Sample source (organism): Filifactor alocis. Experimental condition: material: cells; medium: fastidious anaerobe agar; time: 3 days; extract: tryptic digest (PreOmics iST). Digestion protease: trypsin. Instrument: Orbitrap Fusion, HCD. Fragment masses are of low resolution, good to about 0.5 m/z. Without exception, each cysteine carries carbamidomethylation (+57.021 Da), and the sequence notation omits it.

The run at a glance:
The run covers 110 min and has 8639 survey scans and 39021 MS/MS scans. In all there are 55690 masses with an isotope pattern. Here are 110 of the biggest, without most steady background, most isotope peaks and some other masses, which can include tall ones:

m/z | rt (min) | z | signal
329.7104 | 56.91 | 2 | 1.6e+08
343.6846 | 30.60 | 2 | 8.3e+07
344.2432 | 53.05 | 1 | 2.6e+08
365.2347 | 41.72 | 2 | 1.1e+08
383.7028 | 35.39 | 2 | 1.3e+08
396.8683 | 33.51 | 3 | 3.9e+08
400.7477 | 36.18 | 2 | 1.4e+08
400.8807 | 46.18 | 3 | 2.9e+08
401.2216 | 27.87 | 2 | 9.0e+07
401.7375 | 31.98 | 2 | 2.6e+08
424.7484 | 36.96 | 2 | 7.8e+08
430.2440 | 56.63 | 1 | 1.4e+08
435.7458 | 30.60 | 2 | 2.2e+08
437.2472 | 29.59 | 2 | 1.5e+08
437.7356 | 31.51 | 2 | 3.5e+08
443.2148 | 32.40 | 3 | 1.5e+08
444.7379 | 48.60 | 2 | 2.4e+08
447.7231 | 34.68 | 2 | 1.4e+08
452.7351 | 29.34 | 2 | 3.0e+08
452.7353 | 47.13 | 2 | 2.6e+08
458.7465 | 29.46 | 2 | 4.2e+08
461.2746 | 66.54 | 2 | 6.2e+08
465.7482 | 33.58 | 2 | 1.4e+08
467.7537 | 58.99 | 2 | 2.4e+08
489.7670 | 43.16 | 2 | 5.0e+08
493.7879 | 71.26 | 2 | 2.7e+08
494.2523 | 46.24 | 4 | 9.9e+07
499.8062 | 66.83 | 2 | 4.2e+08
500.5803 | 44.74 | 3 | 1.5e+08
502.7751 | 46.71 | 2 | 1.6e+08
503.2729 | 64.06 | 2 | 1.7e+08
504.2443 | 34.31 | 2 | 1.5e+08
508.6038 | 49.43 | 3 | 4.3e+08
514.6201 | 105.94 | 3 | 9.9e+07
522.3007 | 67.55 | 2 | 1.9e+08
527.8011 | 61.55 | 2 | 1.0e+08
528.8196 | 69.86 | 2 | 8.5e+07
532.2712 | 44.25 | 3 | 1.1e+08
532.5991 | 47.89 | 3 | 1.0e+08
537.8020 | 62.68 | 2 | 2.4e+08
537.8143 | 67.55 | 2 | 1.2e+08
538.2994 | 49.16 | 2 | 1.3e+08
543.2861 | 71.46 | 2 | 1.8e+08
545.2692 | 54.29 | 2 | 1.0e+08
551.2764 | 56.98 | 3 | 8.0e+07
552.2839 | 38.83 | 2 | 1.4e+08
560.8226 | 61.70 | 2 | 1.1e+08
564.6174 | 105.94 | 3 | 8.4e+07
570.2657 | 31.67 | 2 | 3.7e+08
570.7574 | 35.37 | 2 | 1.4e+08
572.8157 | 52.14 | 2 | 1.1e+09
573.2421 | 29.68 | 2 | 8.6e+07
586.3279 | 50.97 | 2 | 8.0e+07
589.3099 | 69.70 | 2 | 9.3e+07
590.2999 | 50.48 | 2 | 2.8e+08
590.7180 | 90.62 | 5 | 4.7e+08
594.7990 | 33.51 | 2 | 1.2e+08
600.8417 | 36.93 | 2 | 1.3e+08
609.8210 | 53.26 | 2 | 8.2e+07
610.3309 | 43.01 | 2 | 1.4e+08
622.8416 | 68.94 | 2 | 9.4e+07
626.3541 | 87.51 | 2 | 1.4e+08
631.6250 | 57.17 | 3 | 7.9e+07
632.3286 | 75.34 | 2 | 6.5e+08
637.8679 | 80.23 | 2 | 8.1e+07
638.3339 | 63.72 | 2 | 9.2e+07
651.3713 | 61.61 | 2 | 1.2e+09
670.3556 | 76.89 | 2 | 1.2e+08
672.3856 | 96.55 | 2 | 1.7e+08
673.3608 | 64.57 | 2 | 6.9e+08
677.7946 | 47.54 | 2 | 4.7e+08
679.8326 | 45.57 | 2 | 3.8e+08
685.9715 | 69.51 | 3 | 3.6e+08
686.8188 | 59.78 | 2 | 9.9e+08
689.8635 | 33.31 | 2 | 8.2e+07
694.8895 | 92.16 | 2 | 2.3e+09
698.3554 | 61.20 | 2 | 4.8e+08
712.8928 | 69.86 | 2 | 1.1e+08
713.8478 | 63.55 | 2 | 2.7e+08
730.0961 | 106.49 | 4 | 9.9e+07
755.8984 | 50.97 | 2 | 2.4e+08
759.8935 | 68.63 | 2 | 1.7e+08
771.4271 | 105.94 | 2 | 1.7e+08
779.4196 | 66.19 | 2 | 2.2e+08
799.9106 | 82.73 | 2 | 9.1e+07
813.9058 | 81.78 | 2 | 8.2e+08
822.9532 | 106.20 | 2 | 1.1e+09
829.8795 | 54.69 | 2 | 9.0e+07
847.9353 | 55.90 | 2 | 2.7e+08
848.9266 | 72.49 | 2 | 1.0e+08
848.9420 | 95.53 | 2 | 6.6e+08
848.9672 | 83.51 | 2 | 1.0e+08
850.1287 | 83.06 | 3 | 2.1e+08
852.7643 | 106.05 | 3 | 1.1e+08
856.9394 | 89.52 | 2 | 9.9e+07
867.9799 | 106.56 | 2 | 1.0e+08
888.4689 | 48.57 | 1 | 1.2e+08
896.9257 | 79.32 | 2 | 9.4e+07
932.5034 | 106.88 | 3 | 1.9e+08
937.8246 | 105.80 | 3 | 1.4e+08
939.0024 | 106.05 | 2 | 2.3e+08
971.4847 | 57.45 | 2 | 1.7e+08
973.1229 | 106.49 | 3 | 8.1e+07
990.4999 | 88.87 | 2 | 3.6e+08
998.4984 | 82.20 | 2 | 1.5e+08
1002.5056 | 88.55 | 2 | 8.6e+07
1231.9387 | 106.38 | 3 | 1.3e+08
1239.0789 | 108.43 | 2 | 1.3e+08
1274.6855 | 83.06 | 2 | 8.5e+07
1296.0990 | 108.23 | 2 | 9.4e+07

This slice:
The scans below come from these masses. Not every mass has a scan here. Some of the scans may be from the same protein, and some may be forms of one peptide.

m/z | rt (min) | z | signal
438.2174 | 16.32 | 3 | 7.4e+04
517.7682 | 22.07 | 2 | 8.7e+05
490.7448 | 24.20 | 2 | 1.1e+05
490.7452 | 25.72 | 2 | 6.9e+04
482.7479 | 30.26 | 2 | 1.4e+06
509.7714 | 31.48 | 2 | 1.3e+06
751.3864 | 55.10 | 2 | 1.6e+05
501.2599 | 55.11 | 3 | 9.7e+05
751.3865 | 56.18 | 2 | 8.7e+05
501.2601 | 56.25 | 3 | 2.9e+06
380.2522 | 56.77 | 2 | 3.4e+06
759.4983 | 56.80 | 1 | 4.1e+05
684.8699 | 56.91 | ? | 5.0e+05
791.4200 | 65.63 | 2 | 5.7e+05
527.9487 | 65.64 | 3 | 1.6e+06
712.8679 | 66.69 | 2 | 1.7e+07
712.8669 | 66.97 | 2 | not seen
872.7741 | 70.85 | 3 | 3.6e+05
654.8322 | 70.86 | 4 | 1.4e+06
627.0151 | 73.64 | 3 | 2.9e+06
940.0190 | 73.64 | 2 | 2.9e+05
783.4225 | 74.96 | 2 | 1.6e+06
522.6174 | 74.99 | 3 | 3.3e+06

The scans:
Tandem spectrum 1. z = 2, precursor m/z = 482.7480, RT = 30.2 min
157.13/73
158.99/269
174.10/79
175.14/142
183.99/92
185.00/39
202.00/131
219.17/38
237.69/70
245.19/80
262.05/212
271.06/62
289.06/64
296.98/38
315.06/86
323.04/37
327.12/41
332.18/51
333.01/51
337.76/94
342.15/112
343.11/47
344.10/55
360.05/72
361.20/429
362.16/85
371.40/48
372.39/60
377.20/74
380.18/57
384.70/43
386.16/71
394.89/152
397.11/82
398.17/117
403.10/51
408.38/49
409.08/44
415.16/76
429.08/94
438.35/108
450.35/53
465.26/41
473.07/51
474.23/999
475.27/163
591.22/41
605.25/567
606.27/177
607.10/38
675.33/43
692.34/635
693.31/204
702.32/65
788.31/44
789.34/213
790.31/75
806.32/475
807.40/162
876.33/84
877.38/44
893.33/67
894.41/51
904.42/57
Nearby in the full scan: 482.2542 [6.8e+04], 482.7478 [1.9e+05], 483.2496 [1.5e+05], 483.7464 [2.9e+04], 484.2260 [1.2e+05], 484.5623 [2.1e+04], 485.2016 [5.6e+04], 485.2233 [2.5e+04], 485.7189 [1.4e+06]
Matched peaks:
- 157.13: y1-H2O
- 158.99: b2
- 175.14: y1
- 245.19: a3 or y2-NH3
- 262.05: y2
- 337.76: y6-H2O++
- 342.15: b4-H2O
- 344.10: y3-NH3
- 360.05: b4
- 361.20: y3
- 362.16: y3 isotope
- 438.35: y8-H2O++
- 473.07: b5-H2O
- 474.23: y4
- 475.27: y4 isotope
- 605.25: y5
- 606.27: y5 isotope
- 692.34: y6
- 693.31: y6 isotope
- 788.31: y7-H2O
- 789.34: y7-NH3
- 790.31: b8
- 806.32: y7
- 807.40: y7 isotope
- 876.33: y8-NH3
- 877.38: y8-NH3 isotope
- 893.33: y8
Candidates, best first:
- ASNSMIVSR (confidence 99%)
Source protein: Large ribosomal subunit protein uL2 (rplB, D6GQ69)

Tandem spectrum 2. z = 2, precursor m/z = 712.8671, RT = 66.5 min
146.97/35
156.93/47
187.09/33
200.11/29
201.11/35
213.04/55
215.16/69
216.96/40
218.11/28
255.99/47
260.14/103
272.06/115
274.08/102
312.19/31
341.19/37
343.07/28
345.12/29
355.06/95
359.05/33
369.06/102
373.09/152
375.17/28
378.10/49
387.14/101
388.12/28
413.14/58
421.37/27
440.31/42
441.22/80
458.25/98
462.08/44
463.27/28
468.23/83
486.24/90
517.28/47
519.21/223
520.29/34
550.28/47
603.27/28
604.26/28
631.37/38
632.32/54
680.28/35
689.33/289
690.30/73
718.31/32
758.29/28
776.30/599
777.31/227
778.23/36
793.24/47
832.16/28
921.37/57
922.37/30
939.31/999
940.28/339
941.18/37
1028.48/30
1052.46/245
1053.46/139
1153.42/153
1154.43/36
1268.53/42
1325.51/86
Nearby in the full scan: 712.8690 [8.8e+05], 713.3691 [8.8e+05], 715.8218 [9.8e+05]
Matched peaks:
- 146.97: y1
- 156.93: b2
- 260.14: y2
- 272.06: b3
- 355.06: b4-H2O
- 373.09: b4
- 375.17: y3
- 458.25: a5
- 462.08: y4
- 468.23: b5-H2O
- 486.24: b5
- 519.21: y5
- 520.29: y5 isotope
- 631.37: b6-H2O
- 632.32: y6
- 689.33: y7
- 690.30: y7 isotope
- 718.31: b7-H2O
- 758.29: y8-H2O
- 776.30: y8
- 777.31: y8 isotope
- 793.24: b8
- 921.37: y9-H2O
- 939.31: y9
- 940.28: y9 isotope
- 1052.46: y10
- 1053.46: y10 isotope
- 1153.42: y11
- 1154.43: y11 isotope
- 1268.53: y12
- 1325.51: y13
Candidates, best first:
- VGDTLYSGLGSDIK (confidence 99%)
Source protein: Large ribosomal subunit protein uL2 (rplB, D6GQ69)

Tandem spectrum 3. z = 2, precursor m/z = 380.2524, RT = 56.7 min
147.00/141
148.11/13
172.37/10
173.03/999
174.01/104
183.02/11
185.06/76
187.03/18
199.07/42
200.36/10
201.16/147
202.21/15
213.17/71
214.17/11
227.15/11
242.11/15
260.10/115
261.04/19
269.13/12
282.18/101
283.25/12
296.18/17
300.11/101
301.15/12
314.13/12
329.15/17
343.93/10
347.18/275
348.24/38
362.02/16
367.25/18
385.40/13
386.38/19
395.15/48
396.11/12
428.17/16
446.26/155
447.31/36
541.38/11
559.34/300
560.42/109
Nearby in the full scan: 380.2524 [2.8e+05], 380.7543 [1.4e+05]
Matched peaks:
- 147.00: y1
- 173.03: a2
- 201.16: b2
- 260.10: y2
- 347.18: y3
- 395.15: b4-H2O
- 396.11: b4-H2O isotope
- 446.26: y4
- 447.31: y4 isotope
- 559.34: y5
- 560.42: y5 isotope
Candidates, best first:
- SLLVSLK (confidence 99%)
Source protein: Large ribosomal subunit protein uL2 (rplB, D6GQ69)

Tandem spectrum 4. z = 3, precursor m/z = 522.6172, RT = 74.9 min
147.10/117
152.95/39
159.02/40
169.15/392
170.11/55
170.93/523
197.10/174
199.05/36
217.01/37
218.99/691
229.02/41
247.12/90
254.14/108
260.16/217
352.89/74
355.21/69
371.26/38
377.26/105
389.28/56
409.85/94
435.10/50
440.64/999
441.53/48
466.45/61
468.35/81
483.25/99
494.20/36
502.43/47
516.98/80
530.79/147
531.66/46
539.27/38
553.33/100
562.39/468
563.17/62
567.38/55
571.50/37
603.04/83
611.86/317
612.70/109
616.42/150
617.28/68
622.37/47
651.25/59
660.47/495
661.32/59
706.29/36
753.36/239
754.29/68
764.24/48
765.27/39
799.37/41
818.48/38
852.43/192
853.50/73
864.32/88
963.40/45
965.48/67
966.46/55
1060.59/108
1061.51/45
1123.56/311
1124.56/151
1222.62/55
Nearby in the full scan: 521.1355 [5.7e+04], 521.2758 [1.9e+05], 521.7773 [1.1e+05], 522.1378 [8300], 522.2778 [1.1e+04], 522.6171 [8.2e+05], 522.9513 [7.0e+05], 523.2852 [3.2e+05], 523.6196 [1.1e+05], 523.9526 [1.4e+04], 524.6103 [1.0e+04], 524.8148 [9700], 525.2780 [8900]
Matched peaks:
- 147.10: y1
- 218.99: a2
- 229.02: b2-H2O
- 247.12: b2
- 260.16: y2
- 371.26: y3-H2O
- 377.26: y6++
- 389.28: y3
- 440.64: y12+++
- 483.25: y8++
- 502.43: y4
- 553.33: y10-H2O++
- 562.39: y10++
- 603.04: y11-H2O++
- 611.86: y11++
- 616.42: y5
- 617.28: y5 isotope
- 660.47: y12++
- 753.36: y6
- 754.29: y6 isotope
- 852.43: y7
- 853.50: y7 isotope
- 965.48: y8
- 1123.56: y10
- 1124.56: y10 isotope
- 1222.62: y11
Candidates, best first:
- DMPVGTIVHNIELK (confidence 99%)
Source protein: Large ribosomal subunit protein uL2 (rplB, D6GQ69)

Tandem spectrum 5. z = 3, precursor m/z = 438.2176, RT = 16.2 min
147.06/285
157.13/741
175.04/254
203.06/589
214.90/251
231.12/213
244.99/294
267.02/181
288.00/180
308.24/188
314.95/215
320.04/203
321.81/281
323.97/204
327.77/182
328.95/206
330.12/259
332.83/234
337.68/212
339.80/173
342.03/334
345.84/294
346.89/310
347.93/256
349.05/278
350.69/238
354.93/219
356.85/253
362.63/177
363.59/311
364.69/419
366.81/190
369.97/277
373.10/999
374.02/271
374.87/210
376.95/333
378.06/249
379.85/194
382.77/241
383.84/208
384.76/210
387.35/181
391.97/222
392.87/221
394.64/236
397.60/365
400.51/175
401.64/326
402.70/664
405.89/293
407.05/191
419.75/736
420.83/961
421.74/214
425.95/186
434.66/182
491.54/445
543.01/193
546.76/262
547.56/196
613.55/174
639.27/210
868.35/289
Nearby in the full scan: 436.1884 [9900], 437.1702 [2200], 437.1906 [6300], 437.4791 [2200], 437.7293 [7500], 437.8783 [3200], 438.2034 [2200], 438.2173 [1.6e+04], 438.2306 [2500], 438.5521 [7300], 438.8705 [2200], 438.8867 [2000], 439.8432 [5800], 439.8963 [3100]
Matched peaks:
- 147.06: y1
- 175.04: a2
- 203.06: b2
- 320.04: y5++
- 337.68: b6++
- 346.89: b9+++
- 373.10: y3
- 374.02: y3 isotope
- 434.66: y7++
- 491.54: y8++
- 613.55: y10++
- 639.27: y5
- 868.35: y7
Candidates, best first:
- SDEITKHEPEK (confidence 99%)
Source protein: Large ribosomal subunit protein uL2 (rplB, D6GQ69)

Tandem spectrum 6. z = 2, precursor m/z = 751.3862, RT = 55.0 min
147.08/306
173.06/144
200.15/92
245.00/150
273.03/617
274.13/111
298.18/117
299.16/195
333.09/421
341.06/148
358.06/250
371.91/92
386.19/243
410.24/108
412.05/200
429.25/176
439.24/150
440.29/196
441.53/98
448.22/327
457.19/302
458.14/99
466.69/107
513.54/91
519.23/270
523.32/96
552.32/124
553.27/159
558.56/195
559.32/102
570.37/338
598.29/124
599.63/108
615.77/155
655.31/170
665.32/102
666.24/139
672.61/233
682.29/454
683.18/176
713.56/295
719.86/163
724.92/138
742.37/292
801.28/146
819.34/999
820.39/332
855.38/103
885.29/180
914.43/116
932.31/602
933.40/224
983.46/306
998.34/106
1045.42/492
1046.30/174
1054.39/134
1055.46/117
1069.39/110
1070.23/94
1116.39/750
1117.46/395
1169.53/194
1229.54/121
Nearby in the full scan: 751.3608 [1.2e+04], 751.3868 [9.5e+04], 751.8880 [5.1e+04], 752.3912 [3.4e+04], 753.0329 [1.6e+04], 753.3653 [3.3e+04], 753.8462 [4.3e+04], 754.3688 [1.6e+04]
Matched peaks:
- 147.08: y1
- 245.00: a3
- 273.03: b3
- 333.09: y3
- 358.06: a4
- 386.19: b4
- 410.24: y7++
- 429.25: a5
- 439.24: b5-H2O
- 448.22: y4
- 457.19: b5
- 458.14: b5 isotope
- 466.69: y8++
- 519.23: y5
- 523.32: y9++
- 552.32: b6-H2O
- 553.27: b6-NH3
- 570.37: b6
- 665.32: b7-H2O
- 666.24: b7-NH3
- 682.29: y6
- 683.18: y6 isotope
- 742.37: p-H2O++
- 801.28: y7-H2O
- 819.34: y7
- 914.43: y8-H2O
- 932.31: y8
- 933.40: y8 isotope
- 983.46: b9
- 1045.42: y9
- 1046.30: y9 isotope
- 1054.39: b10
- 1116.39: y10
- 1117.46: y10 isotope
- 1169.53: b11
- 1229.54: y11
Candidates, best first:
- SANIALLHYADGEK (confidence 99%)
Source protein: Large ribosomal subunit protein uL2 (rplB, D6GQ69)

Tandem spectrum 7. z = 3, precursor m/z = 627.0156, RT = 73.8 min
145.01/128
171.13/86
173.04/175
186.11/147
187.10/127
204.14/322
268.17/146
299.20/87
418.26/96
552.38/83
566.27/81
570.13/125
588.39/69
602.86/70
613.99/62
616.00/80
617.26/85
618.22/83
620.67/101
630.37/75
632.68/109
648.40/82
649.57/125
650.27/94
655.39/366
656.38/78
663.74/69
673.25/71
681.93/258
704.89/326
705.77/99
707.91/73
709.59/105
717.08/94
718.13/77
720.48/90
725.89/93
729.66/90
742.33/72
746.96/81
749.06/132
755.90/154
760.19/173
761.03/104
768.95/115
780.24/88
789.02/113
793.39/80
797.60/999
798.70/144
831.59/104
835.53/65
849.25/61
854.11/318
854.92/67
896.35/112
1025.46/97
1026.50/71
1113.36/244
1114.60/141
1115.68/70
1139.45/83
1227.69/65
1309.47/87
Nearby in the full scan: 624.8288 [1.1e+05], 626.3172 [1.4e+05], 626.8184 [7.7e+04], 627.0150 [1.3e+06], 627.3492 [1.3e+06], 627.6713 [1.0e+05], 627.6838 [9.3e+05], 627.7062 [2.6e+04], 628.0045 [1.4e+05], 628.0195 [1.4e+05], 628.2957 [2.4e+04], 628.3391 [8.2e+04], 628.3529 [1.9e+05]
Matched peaks:
- 145.01: a2
- 173.04: b2
- 204.14: y2
- 268.17: b3-H2O
- 418.26: y4 or y11+++
- 570.13: b6
- 630.37: y6
- 655.39: y12++
- 681.93: b13++
- 704.89: y13++
- 742.33: y7-NH3
- 768.95: y14++
- 797.60: y15++
- 854.11: y16++
- 896.35: y8
- 1025.46: y9
- 1026.50: y9 isotope
- 1309.47: y12
Candidates, best first:
- ATIGQVGNLEHEIVTIGK (confidence 99%)
Source protein: Large ribosomal subunit protein uL2 (rplB, D6GQ69)

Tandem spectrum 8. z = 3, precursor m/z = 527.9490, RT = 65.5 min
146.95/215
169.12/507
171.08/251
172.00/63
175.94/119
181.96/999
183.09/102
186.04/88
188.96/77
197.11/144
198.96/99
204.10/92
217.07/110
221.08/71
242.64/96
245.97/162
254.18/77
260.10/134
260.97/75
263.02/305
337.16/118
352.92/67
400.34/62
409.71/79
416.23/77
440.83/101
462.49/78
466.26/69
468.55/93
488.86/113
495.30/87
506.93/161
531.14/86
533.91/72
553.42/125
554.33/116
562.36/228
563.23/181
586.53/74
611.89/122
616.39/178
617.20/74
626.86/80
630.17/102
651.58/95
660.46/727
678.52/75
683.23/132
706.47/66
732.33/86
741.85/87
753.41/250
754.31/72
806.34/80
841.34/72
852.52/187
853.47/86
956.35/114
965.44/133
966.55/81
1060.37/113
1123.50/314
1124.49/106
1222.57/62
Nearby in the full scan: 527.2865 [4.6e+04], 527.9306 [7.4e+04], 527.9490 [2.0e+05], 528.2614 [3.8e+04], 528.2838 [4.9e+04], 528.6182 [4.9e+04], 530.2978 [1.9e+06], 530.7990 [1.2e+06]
Compared with scan 4, the neutral mass is about 16.00 Da heavier. Recurring here: scan 4's y7, y8, y10, y10++, y11, y11++, y12++ and y12+++. Shifted by that mass: scan 4's b2 to 263.02.
Matched peaks:
- 146.95: y1
- 260.10: y2
- 263.02: b2
- 440.83: y12+++
- 533.91: y9++
- 553.42: y10-H2O++
- 562.36: y10++
- 611.89: y11++
- 616.39: y5
- 660.46: y12++
- 753.41: y6
- 754.31: y6 isotope
- 852.52: y7
- 853.47: y7 isotope
- 965.44: y8
- 966.55: y8 isotope
- 1123.50: y10
- 1124.49: y10 isotope
- 1222.57: y11
Candidates, best first:
- DM[Oxidation]PVGTIVHNIELK (confidence 99%)
Source protein: Large ribosomal subunit protein uL2 (rplB, D6GQ69)

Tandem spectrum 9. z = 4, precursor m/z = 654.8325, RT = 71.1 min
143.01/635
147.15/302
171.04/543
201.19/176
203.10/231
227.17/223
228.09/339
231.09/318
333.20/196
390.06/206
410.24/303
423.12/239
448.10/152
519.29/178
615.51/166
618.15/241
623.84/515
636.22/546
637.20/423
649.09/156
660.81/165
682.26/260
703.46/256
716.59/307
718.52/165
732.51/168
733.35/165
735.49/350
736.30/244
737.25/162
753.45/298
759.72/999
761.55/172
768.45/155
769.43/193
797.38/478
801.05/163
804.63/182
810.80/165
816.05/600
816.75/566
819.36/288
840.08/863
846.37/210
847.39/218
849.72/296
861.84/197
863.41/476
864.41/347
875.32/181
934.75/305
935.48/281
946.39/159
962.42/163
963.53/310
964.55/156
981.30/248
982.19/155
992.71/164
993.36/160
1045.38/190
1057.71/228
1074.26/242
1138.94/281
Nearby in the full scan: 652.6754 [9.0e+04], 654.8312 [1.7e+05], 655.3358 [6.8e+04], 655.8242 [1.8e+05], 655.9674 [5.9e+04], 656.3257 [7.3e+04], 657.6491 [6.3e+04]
Relative to scan 6, the neutral mass is about 1114.54 Da heavier. Recurring here: that scan's y1, y3, y4, y5, y6, y7, y7++ and y9.
Matched peaks:
- 143.01: a2
- 147.15: y1
- 171.04: b2
- 228.09: b3
- 333.20: y3
- 410.24: y7++
- 448.10: y4
- 519.29: y5
- 623.84: y17+++
- 682.26: y6
- 716.59: y19+++
- 759.72: y20+++
- 797.38: y21+++
- 816.05: y22+++
- 819.36: y7
- 840.08: y23+++
- 934.75: y17++
- 992.71: y18++
- 1045.38: y9
- 1074.26: y19++
- 1138.94: y20++
Candidates, best first:
- VAGIEYDPNRSANIALLHYADGEK (confidence 99%)
Source protein: Large ribosomal subunit protein uL2 (rplB, D6GQ69)

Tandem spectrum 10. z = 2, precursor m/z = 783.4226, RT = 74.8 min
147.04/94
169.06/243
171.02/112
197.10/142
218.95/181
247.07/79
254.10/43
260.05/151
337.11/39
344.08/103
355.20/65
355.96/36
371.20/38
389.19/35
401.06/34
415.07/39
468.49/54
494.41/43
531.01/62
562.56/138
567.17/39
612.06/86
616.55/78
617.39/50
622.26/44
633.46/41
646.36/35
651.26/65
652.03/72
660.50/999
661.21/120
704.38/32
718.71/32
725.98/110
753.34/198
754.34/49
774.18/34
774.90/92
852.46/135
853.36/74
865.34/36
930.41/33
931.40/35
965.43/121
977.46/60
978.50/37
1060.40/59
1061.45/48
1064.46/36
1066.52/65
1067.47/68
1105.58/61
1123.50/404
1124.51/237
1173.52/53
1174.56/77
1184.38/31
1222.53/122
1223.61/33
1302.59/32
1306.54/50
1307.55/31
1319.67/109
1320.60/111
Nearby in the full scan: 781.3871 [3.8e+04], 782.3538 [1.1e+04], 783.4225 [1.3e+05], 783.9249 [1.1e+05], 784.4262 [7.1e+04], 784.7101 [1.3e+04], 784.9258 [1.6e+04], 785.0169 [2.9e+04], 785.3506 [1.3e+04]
Same neutral mass as scan 4, at another charge and at about the same time. Shared peaks include that scan's y6, y7, y8, y10, y10++, y11, y11++ and y12++.
Matched peaks:
- 147.04: y1
- 218.95: a2
- 247.07: b2
- 260.05: y2
- 344.08: b3
- 371.20: y3-H2O
- 389.19: y3
- 415.07: a4
- 562.56: y10++
- 612.06: y11++
- 660.50: y12++
- 725.98: y13++
- 753.34: y6
- 754.34: y6 isotope
- 852.46: y7
- 853.36: y7 isotope
- 965.43: y8
- 1064.46: b10
- 1066.52: y9
- 1105.58: y10-H2O
- 1123.50: y10
- 1124.51: y10 isotope
- 1222.53: y11
- 1223.61: y11 isotope
- 1302.59: y12-NH3
- 1306.54: b12
- 1307.55: b12 isotope
- 1319.67: y12
- 1320.60: y12 isotope
Candidates, best first:
- DMPVGTIVHNIELK (confidence 99%)
Source protein: Large ribosomal subunit protein uL2 (rplB, D6GQ69)

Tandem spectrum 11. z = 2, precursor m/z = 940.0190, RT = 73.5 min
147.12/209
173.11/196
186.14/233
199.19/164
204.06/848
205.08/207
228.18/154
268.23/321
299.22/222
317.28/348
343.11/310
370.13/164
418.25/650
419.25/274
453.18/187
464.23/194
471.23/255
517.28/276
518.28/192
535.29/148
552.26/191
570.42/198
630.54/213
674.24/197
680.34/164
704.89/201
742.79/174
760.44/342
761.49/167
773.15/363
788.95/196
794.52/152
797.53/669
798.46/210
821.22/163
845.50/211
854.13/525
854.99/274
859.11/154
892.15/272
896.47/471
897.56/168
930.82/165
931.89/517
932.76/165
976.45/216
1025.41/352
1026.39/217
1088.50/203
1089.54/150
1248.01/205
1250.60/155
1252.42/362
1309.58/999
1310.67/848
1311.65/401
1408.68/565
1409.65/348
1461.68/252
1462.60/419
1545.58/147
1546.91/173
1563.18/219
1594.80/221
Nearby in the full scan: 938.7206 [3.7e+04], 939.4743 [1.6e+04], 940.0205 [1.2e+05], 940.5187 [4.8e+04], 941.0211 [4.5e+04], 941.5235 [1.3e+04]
The same neutral mass as scan 7, in a different charge state and at about the same time. The peaks in common include scan 7's y2, y6, y8, y9, y12, y13++, y15++ and y16++.
Matched peaks:
- 147.12: y1
- 173.11: b2
- 186.14: y2-H2O
- 204.06: y2
- 268.23: b3-H2O
- 299.22: y3-H2O
- 317.28: y3
- 343.11: b4
- 418.25: y4
- 453.18: b5-H2O
- 471.23: b5
- 517.28: y5
- 552.26: b6-H2O
- 570.42: b6
- 630.54: y6
- 704.89: y13++
- 797.53: y15++
- 854.13: y16++
- 896.47: y8
- 897.56: y8 isotope
- 930.82: p-H2O++
- 931.89: p-NH3++
- 1025.41: y9
- 1026.39: y9 isotope
- 1252.42: y11
- 1309.58: y12
- 1310.67: y12 isotope
- 1408.68: y13
- 1409.65: y13 isotope
- 1461.68: b14
- 1545.58: b15-NH3
Candidates, best first:
- ATIGQVGNLEHEIVTIGK (confidence 99%)
Source protein: Large ribosomal subunit protein uL2 (rplB, D6GQ69)

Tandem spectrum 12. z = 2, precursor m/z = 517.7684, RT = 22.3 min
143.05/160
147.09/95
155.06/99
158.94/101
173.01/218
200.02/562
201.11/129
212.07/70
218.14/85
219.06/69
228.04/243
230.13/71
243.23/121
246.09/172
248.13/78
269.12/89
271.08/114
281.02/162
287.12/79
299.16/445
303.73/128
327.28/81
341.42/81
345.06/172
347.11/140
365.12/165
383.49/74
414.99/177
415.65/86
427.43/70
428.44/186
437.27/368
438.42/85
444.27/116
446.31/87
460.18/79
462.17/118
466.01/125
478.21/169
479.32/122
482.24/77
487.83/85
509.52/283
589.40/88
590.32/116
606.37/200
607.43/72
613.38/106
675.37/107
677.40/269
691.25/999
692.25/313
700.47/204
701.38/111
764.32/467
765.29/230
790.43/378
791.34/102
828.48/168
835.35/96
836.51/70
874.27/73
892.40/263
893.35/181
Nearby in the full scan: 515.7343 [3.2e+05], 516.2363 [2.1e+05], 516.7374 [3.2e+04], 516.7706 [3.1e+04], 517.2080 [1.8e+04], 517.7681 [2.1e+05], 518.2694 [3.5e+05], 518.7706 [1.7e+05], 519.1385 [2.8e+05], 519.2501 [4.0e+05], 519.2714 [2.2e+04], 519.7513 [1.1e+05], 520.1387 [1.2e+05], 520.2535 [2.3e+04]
Matched peaks:
- 143.05: b2
- 147.09: y1
- 200.02: b3
- 218.14: y2
- 271.08: b4
- 303.73: y5++
- 347.11: y3-H2O
- 365.12: y3
- 460.18: y4-H2O
- 478.21: y4
- 482.24: y10++
- 606.37: y5
- 607.43: y5 isotope
- 677.40: y6
- 764.32: y7
- 765.29: y7 isotope
- 835.35: y8
- 874.27: y9-H2O
- 892.40: y9
- 893.35: y9 isotope
Candidates, best first:
- AAGASAQLM[Oxidation]AK (confidence 99%)
Source protein: Large ribosomal subunit protein uL2 (rplB, D6GQ69)

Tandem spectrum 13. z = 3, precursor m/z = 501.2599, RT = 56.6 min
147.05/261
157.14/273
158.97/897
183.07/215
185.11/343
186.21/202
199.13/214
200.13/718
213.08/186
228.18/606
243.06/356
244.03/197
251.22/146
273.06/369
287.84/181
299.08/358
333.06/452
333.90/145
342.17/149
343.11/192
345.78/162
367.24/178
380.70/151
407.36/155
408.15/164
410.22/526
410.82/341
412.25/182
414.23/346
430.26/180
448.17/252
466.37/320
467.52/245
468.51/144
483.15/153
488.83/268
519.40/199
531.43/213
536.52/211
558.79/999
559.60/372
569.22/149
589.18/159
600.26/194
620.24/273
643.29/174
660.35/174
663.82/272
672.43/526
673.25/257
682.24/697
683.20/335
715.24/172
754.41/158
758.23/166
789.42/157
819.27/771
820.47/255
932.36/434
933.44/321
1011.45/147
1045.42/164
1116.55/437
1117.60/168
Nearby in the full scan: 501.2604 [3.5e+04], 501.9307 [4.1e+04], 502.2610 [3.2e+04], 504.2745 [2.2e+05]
The same neutral mass as scan 6, in a different charge state, but 2 min later. The peaks in common include that scan's y3, y4, y6, y7, y7++, y8, y9 and y10.
Matched peaks:
- 147.05: y1
- 158.97: b2
- 273.06: b3
- 333.06: y3
- 342.17: b7++
- 410.22: y7++
- 410.82: b8++ or y11+++
- 448.17: y4
- 483.15: b9-H2O++
- 558.79: y10++
- 672.43: y12++
- 682.24: y6
- 683.20: y6 isotope
- 819.27: y7
- 932.36: y8
- 933.44: y8 isotope
- 1045.42: y9
- 1116.55: y10
- 1117.60: y10 isotope
Candidates, best first:
- SANIALLHYADGEK (confidence 99%)
Source protein: Large ribosomal subunit protein uL2 (rplB, D6GQ69)

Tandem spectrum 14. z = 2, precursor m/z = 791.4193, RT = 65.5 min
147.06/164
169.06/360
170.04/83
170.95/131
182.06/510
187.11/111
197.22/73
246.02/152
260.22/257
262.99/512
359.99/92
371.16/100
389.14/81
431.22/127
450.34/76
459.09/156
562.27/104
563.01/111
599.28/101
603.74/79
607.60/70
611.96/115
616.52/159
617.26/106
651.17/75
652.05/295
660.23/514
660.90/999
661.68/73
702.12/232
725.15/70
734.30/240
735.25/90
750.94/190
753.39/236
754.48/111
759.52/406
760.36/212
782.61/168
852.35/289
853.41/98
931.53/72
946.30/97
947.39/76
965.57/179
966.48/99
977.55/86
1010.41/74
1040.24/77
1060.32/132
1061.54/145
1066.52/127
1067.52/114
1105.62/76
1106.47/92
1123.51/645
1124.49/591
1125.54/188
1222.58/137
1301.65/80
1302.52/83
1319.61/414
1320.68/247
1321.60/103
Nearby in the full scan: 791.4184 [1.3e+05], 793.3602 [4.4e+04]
Same neutral mass as scan 8, in a different charge state and at about the same time. Shared peaks include that scan's y6, y7, y8, y10, y10++, y11, y11++ and y12++.
Matched peaks:
- 147.06: y1
- 260.22: y2
- 262.99: b2
- 359.99: b3
- 371.16: y3-H2O
- 389.14: y3
- 431.22: a4
- 459.09: b4
- 562.27: y10++
- 599.28: b6-H2O or y5-NH3
- 611.96: y11++
- 616.52: y5
- 617.26: b6
- 660.23: y12++
- 753.39: y6
- 754.48: y6 isotope
- 782.61: p-H2O++
- 852.35: y7
- 853.41: y7 isotope
- 965.57: y8
- 1066.52: y9
- 1105.62: y10-H2O
- 1106.47: y10-NH3
- 1123.51: y10
- 1222.58: y11
- 1301.65: y12-H2O
- 1319.61: y12
- 1320.68: y12 isotope
Candidates, best first:
- DM[Oxidation]PVGTIVHNIELK (confidence 99%)
Source protein: Large ribosomal subunit protein uL2 (rplB, D6GQ69)

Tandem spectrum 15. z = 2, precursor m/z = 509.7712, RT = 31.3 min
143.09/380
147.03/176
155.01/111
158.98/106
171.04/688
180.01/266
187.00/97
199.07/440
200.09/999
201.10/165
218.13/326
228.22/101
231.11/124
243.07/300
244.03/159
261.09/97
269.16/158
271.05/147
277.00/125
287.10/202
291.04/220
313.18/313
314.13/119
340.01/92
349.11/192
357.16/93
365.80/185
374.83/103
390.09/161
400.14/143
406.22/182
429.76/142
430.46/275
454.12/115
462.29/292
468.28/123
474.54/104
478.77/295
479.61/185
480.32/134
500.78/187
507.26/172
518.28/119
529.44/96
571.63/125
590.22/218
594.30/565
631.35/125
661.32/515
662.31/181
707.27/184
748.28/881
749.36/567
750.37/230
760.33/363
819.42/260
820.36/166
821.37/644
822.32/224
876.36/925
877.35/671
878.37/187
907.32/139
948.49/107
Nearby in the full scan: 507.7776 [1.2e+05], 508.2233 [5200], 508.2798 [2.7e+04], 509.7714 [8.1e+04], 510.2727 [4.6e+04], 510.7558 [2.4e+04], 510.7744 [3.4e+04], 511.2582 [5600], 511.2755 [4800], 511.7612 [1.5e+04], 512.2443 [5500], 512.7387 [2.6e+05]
Against scan 12, this peptide measures about 15.99 Da lighter. Recurring here: scan 12's b2, b3, b4, y1 and y2. Moved by the same mass: that scan's y3 to 349.11, y4 to 462.29, y5 to 590.22, y6 to 661.32, y7 to 748.28.
Matched peaks:
- 143.09: b2
- 147.03: y1
- 200.09: b3
- 218.13: y2
- 271.05: b4
- 349.11: y3
- 374.83: y7++
- 462.29: y4
- 500.78: p-H2O++
- 590.22: y5
- 661.32: y6
- 662.31: y6 isotope
- 748.28: y7
- 819.42: y8
- 820.36: y8 isotope
- 876.36: y9
- 877.35: y9 isotope
Candidates, best first:
- AAGASAQLMAK (confidence 99%)
Source protein: Large ribosomal subunit protein uL2 (rplB, D6GQ69)

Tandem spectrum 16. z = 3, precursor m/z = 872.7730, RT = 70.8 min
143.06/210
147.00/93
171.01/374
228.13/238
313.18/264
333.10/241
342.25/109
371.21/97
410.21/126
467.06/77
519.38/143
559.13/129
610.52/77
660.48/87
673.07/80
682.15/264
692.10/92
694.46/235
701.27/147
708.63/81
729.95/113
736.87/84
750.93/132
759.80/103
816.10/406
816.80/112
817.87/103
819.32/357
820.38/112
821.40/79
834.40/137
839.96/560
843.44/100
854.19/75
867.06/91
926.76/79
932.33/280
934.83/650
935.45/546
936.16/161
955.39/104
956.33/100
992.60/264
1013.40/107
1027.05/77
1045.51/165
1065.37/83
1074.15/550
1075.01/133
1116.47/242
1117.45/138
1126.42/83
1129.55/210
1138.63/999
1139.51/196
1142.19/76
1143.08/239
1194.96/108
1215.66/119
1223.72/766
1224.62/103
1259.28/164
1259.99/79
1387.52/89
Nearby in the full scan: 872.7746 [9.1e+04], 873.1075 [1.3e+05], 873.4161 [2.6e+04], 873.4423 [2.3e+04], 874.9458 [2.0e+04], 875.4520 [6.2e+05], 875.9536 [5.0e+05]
Same neutral mass as scan 9, at another charge and at about the same time. Recurring here: scan 9's y7++, y9, y17++, y18++, y19++, y20++, y22+++ and y23+++.
Matched peaks:
- 143.06: a2
- 147.00: y1
- 171.01: b2
- 228.13: b3
- 313.18: a4
- 333.10: y3
- 410.21: y7++
- 682.15: y6
- 694.46: b13++
- 750.93: b14++
- 816.10: y22+++
- 819.32: y7
- 820.38: y7 isotope
- 839.96: y23+++
- 867.06: p-H2O+++
- 932.33: y8
- 934.83: y17++
- 992.60: y18++
- 1045.51: y9
- 1074.15: y19++
- 1116.47: y10
- 1117.45: y10 isotope
- 1129.55: y20-H2O++
- 1138.63: y20++
- 1194.96: y21++
- 1223.72: y22++
- 1259.28: y23++
- 1387.52: b13
Candidates, best first:
- VAGIEYDPNRSANIALLHYADGEK (confidence 99%)
Source protein: Large ribosomal subunit protein uL2 (rplB, D6GQ69)

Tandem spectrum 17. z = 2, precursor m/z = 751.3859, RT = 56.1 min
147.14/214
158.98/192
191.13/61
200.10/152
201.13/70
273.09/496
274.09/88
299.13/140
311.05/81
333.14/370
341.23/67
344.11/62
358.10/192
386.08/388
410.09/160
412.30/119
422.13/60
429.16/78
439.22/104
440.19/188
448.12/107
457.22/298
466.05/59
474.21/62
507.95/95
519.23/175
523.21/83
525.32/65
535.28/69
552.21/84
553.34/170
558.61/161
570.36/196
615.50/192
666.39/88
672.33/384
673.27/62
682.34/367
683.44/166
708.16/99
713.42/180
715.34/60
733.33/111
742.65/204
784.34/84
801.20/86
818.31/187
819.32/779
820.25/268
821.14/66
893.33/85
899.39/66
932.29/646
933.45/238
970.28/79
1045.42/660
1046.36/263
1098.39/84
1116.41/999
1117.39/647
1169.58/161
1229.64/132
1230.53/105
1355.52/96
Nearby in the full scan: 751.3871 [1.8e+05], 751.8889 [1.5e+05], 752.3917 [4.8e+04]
Same precursor as scan 6. Shared peaks include scan 6's y6, y7, y7++, y8, y9, y9++, y10 and y11.
Matched peaks:
- 147.14: y1
- 158.98: b2
- 273.09: b3
- 333.14: y3
- 358.10: a4
- 386.08: b4
- 410.09: y7++
- 429.16: a5
- 439.22: b5-H2O
- 440.19: b5-NH3
- 448.12: y4
- 457.22: b5
- 519.23: y5
- 523.21: y9++
- 552.21: b6-H2O
- 553.34: b6-NH3
- 570.36: b6
- 615.50: y11++
- 666.39: b7-NH3
- 672.33: y12++
- 682.34: y6
- 708.16: y13++
- 742.65: p-H2O++
- 819.32: y7
- 820.25: y7 isotope
- 932.29: y8
- 933.45: y8 isotope
- 1045.42: y9
- 1046.36: y9 isotope
- 1116.41: y10
- 1117.39: y10 isotope
- 1169.58: b11
- 1229.64: y11
- 1230.53: y11 isotope
- 1355.52: b13
Candidates, best first:
- SANIALLHYADGEK (confidence 99%)
Source protein: Large ribosomal subunit protein uL2 (rplB, D6GQ69)

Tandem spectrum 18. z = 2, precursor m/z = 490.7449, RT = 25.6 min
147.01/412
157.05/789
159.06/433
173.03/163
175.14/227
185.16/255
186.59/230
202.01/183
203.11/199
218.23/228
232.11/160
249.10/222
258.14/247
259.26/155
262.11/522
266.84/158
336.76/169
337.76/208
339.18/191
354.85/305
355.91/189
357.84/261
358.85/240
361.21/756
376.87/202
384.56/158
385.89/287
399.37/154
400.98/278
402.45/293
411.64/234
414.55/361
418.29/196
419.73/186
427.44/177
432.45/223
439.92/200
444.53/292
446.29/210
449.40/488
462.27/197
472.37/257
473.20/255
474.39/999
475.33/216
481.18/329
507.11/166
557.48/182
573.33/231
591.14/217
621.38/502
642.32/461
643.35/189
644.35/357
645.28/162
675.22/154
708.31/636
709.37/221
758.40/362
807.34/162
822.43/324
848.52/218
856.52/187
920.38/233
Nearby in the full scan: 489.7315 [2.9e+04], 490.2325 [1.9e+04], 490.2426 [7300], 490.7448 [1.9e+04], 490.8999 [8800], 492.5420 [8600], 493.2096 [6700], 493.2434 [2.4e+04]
Against scan 1, the neutral mass is about 15.99 Da heavier. Recurring here: scan 1's b2, y1, y2, y3 and y4. Moved by the same mass: scan 1's y5 to 621.38, y6 to 708.31, y7 to 822.43.
Matched peaks:
- 157.05: y1-H2O
- 159.06: b2
- 175.14: y1
- 262.11: y2
- 354.85: y6++
- 361.21: y3
- 474.39: y4
- 475.33: y4 isotope
- 507.11: b5
- 621.38: y5
- 708.31: y6
- 709.37: y6 isotope
- 822.43: y7
Candidates, best first:
- ASNSM[Oxidation]IVSR (confidence 99%)
Source protein: Large ribosomal subunit protein uL2 (rplB, D6GQ69)

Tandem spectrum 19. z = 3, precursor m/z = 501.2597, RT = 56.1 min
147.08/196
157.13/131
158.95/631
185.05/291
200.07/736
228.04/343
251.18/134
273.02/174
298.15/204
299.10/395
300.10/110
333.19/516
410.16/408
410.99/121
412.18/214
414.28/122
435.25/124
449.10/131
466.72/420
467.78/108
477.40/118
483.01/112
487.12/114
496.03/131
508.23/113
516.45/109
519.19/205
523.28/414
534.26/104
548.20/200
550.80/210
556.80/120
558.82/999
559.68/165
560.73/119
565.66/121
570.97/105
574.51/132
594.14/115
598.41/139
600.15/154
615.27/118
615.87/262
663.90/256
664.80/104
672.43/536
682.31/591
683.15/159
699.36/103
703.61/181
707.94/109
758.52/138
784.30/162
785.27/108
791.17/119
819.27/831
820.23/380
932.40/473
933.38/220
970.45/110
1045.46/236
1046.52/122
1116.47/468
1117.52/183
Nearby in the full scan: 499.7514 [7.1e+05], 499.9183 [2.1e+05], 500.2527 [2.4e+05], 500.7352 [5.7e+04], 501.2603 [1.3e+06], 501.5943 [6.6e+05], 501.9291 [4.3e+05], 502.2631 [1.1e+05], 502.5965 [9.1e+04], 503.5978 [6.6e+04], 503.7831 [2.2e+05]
The same neutral mass as scan 17, in a different charge state and at about the same time. Shared peaks include scan 17's y7++, y8, y9, y9++, y10, y11++, y12++ and y13++.
Matched peaks:
- 147.08: y1
- 158.95: b2
- 273.02: b3
- 333.19: y3
- 410.16: y7++
- 466.72: y8++
- 519.19: y5
- 523.28: y9++
- 558.82: y10++
- 615.27: y11++
- 672.43: y12++
- 682.31: y6
- 683.15: y6 isotope
- 707.94: y13++
- 819.27: y7
- 820.23: y7 isotope
- 932.40: y8
- 933.38: y8 isotope
- 1045.46: y9
- 1046.52: y9 isotope
- 1116.47: y10
- 1117.52: y10 isotope
Candidates, best first:
- SANIALLHYADGEK (confidence 99%)
Source protein: Large ribosomal subunit protein uL2 (rplB, D6GQ69)

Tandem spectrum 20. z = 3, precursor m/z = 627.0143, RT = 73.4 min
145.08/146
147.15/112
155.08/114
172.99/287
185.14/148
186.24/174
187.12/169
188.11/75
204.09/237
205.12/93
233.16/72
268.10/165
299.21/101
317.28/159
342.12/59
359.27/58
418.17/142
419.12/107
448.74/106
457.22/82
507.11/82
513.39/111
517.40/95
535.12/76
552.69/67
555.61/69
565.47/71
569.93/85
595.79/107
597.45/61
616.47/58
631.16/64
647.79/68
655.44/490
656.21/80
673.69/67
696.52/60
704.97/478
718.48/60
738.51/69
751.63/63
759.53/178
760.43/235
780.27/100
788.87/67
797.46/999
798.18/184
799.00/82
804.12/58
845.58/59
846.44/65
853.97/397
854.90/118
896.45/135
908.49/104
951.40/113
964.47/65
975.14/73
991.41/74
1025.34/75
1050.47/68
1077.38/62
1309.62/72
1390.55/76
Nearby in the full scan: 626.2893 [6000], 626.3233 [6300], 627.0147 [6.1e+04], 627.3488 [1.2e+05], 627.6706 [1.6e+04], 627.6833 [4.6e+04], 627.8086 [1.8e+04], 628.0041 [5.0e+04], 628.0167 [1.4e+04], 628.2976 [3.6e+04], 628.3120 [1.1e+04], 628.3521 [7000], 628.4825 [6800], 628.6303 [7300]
Same neutral mass as scan 11, at another charge and at about the same time. Shared peaks include scan 11's y3, y4, y5, y8, y12, y13++, y15++ and y16++.
Matched peaks:
- 145.08: a2
- 147.15: y1
- 155.08: b2-H2O
- 172.99: b2
- 186.24: y2-H2O
- 204.09: y2
- 268.10: b3-H2O
- 299.21: y3-H2O
- 317.28: y3
- 418.17: y4
- 448.74: y8++
- 513.39: y9++
- 517.40: y5
- 569.93: y10++ or y16+++
- 616.47: b12-H2O++
- 655.44: y12++
- 704.97: y13++
- 759.53: y7
- 797.46: y15++
- 853.97: y16++
- 896.45: y8
- 1309.62: y12
Candidates, best first:
- ATIGQVGNLEHEIVTIGK (confidence 99%)
Source protein: Large ribosomal subunit protein uL2 (rplB, D6GQ69)

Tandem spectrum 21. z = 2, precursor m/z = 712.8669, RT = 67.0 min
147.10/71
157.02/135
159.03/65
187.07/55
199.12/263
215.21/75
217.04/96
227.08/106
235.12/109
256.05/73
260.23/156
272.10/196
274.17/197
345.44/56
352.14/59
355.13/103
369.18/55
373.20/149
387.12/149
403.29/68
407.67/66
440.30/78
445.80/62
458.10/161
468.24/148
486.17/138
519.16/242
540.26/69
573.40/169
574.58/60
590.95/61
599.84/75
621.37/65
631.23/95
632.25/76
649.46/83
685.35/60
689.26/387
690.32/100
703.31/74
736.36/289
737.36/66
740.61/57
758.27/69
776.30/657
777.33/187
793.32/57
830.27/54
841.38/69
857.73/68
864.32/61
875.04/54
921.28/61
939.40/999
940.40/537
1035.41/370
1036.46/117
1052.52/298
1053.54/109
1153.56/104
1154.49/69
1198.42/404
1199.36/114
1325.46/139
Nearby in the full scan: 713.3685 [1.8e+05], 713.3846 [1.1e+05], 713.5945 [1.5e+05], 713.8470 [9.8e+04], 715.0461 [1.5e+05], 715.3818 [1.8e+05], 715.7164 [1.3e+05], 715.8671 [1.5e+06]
The same precursor as scan 2 and at about the same time. Shared peaks include scan 2's y2, y5, y7, y8, y9, y10, y11 and y13.
Matched peaks:
- 147.10: y1
- 157.02: b2
- 260.23: y2
- 272.10: b3
- 355.13: b4-H2O
- 373.20: b4
- 458.10: a5
- 468.24: b5-H2O
- 486.17: b5
- 519.16: y5
- 621.37: a6
- 631.23: b6-H2O
- 689.26: y7
- 690.32: y7 isotope
- 736.36: b7
- 737.36: b7 isotope
- 758.27: y8-H2O
- 776.30: y8
- 777.33: y8 isotope
- 793.32: b8
- 939.40: y9
- 940.40: y9 isotope
- 1052.52: y10
- 1053.54: y10 isotope
- 1153.56: y11
- 1154.49: y11 isotope
- 1325.46: y13
Candidates, best first:
- VGDTLYSGLGSDIK (confidence 99%)
Source protein: Large ribosomal subunit protein uL2 (rplB, D6GQ69)

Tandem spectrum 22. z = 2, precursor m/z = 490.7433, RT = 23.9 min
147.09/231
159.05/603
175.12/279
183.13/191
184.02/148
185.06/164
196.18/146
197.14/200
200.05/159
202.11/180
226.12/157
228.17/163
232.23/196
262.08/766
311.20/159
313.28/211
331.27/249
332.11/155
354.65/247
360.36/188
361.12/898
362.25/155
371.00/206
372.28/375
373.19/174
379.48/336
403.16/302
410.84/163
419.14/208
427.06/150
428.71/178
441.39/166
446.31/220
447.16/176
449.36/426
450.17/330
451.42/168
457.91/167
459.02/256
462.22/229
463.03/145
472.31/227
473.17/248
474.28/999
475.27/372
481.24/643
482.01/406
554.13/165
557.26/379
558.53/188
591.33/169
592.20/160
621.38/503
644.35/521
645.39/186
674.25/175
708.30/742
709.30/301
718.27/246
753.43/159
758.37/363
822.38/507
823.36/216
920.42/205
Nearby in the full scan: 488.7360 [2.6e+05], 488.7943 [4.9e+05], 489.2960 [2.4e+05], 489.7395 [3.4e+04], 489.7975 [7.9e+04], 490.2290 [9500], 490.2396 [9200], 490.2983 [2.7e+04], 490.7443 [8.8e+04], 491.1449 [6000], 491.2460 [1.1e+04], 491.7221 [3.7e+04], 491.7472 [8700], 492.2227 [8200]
Same precursor as scan 18, but 2 min earlier. Shared peaks include that scan's y1, y2, y3, y4, y5, y6, y6++ and y7.
Matched peaks:
- 159.05: b2
- 175.12: y1
- 262.08: y2
- 311.20: y5++
- 354.65: y6++
- 361.12: y3
- 362.25: y3 isotope
- 474.28: y4
- 475.27: y4 isotope
- 621.38: y5
- 708.30: y6
- 709.30: y6 isotope
- 822.38: y7
- 823.36: y7 isotope
Candidates, best first:
- ASNSM[Oxidation]IVSR (confidence 99%)
Source protein: Large ribosomal subunit protein uL2 (rplB, D6GQ69)

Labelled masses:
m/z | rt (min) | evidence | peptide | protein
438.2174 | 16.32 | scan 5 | SDEITKHEPEK | rplB
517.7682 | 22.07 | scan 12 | AAGASAQLM[Oxidation]AK | rplB
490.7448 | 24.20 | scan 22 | ASNSM[Oxidation]IVSR | rplB
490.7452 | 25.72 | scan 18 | ASNSM[Oxidation]IVSR | rplB
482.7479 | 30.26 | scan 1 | ASNSMIVSR | rplB
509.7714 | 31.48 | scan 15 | AAGASAQLMAK | rplB
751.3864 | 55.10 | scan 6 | SANIALLHYADGEK | rplB
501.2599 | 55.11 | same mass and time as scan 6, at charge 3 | SANIALLHYADGEK | rplB
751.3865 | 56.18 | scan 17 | SANIALLHYADGEK | rplB
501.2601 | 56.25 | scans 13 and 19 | SANIALLHYADGEK | rplB
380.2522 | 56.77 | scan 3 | SLLVSLK | rplB
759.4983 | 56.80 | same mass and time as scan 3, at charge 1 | SLLVSLK | rplB
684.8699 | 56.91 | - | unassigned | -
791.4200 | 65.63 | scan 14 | DM[Oxidation]PVGTIVHNIELK | rplB
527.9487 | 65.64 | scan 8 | DM[Oxidation]PVGTIVHNIELK | rplB
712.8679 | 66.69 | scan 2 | VGDTLYSGLGSDIK | rplB
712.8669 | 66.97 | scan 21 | VGDTLYSGLGSDIK | rplB
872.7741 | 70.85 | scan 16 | VAGIEYDPNRSANIALLHYADGEK | rplB
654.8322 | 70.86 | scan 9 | VAGIEYDPNRSANIALLHYADGEK | rplB
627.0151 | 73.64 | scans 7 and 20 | ATIGQVGNLEHEIVTIGK | rplB
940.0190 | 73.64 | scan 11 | ATIGQVGNLEHEIVTIGK | rplB
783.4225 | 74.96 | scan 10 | DMPVGTIVHNIELK | rplB
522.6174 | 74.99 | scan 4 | DMPVGTIVHNIELK | rplB

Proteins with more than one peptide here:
- Scans 1, 2, 3, 4, 5, 6, 7, 8, 9, 10, 11, 12, 13, 14, 15, 16, 17, 18, 19, 20, 21 and 22: 9 peptides of Large ribosomal subunit protein uL2 (rplB, D6GQ69). These scans cover residues 21-38, 78-101, 112-125, 134-147, 157-167, 190-207 and 265-273 of its 276 residues.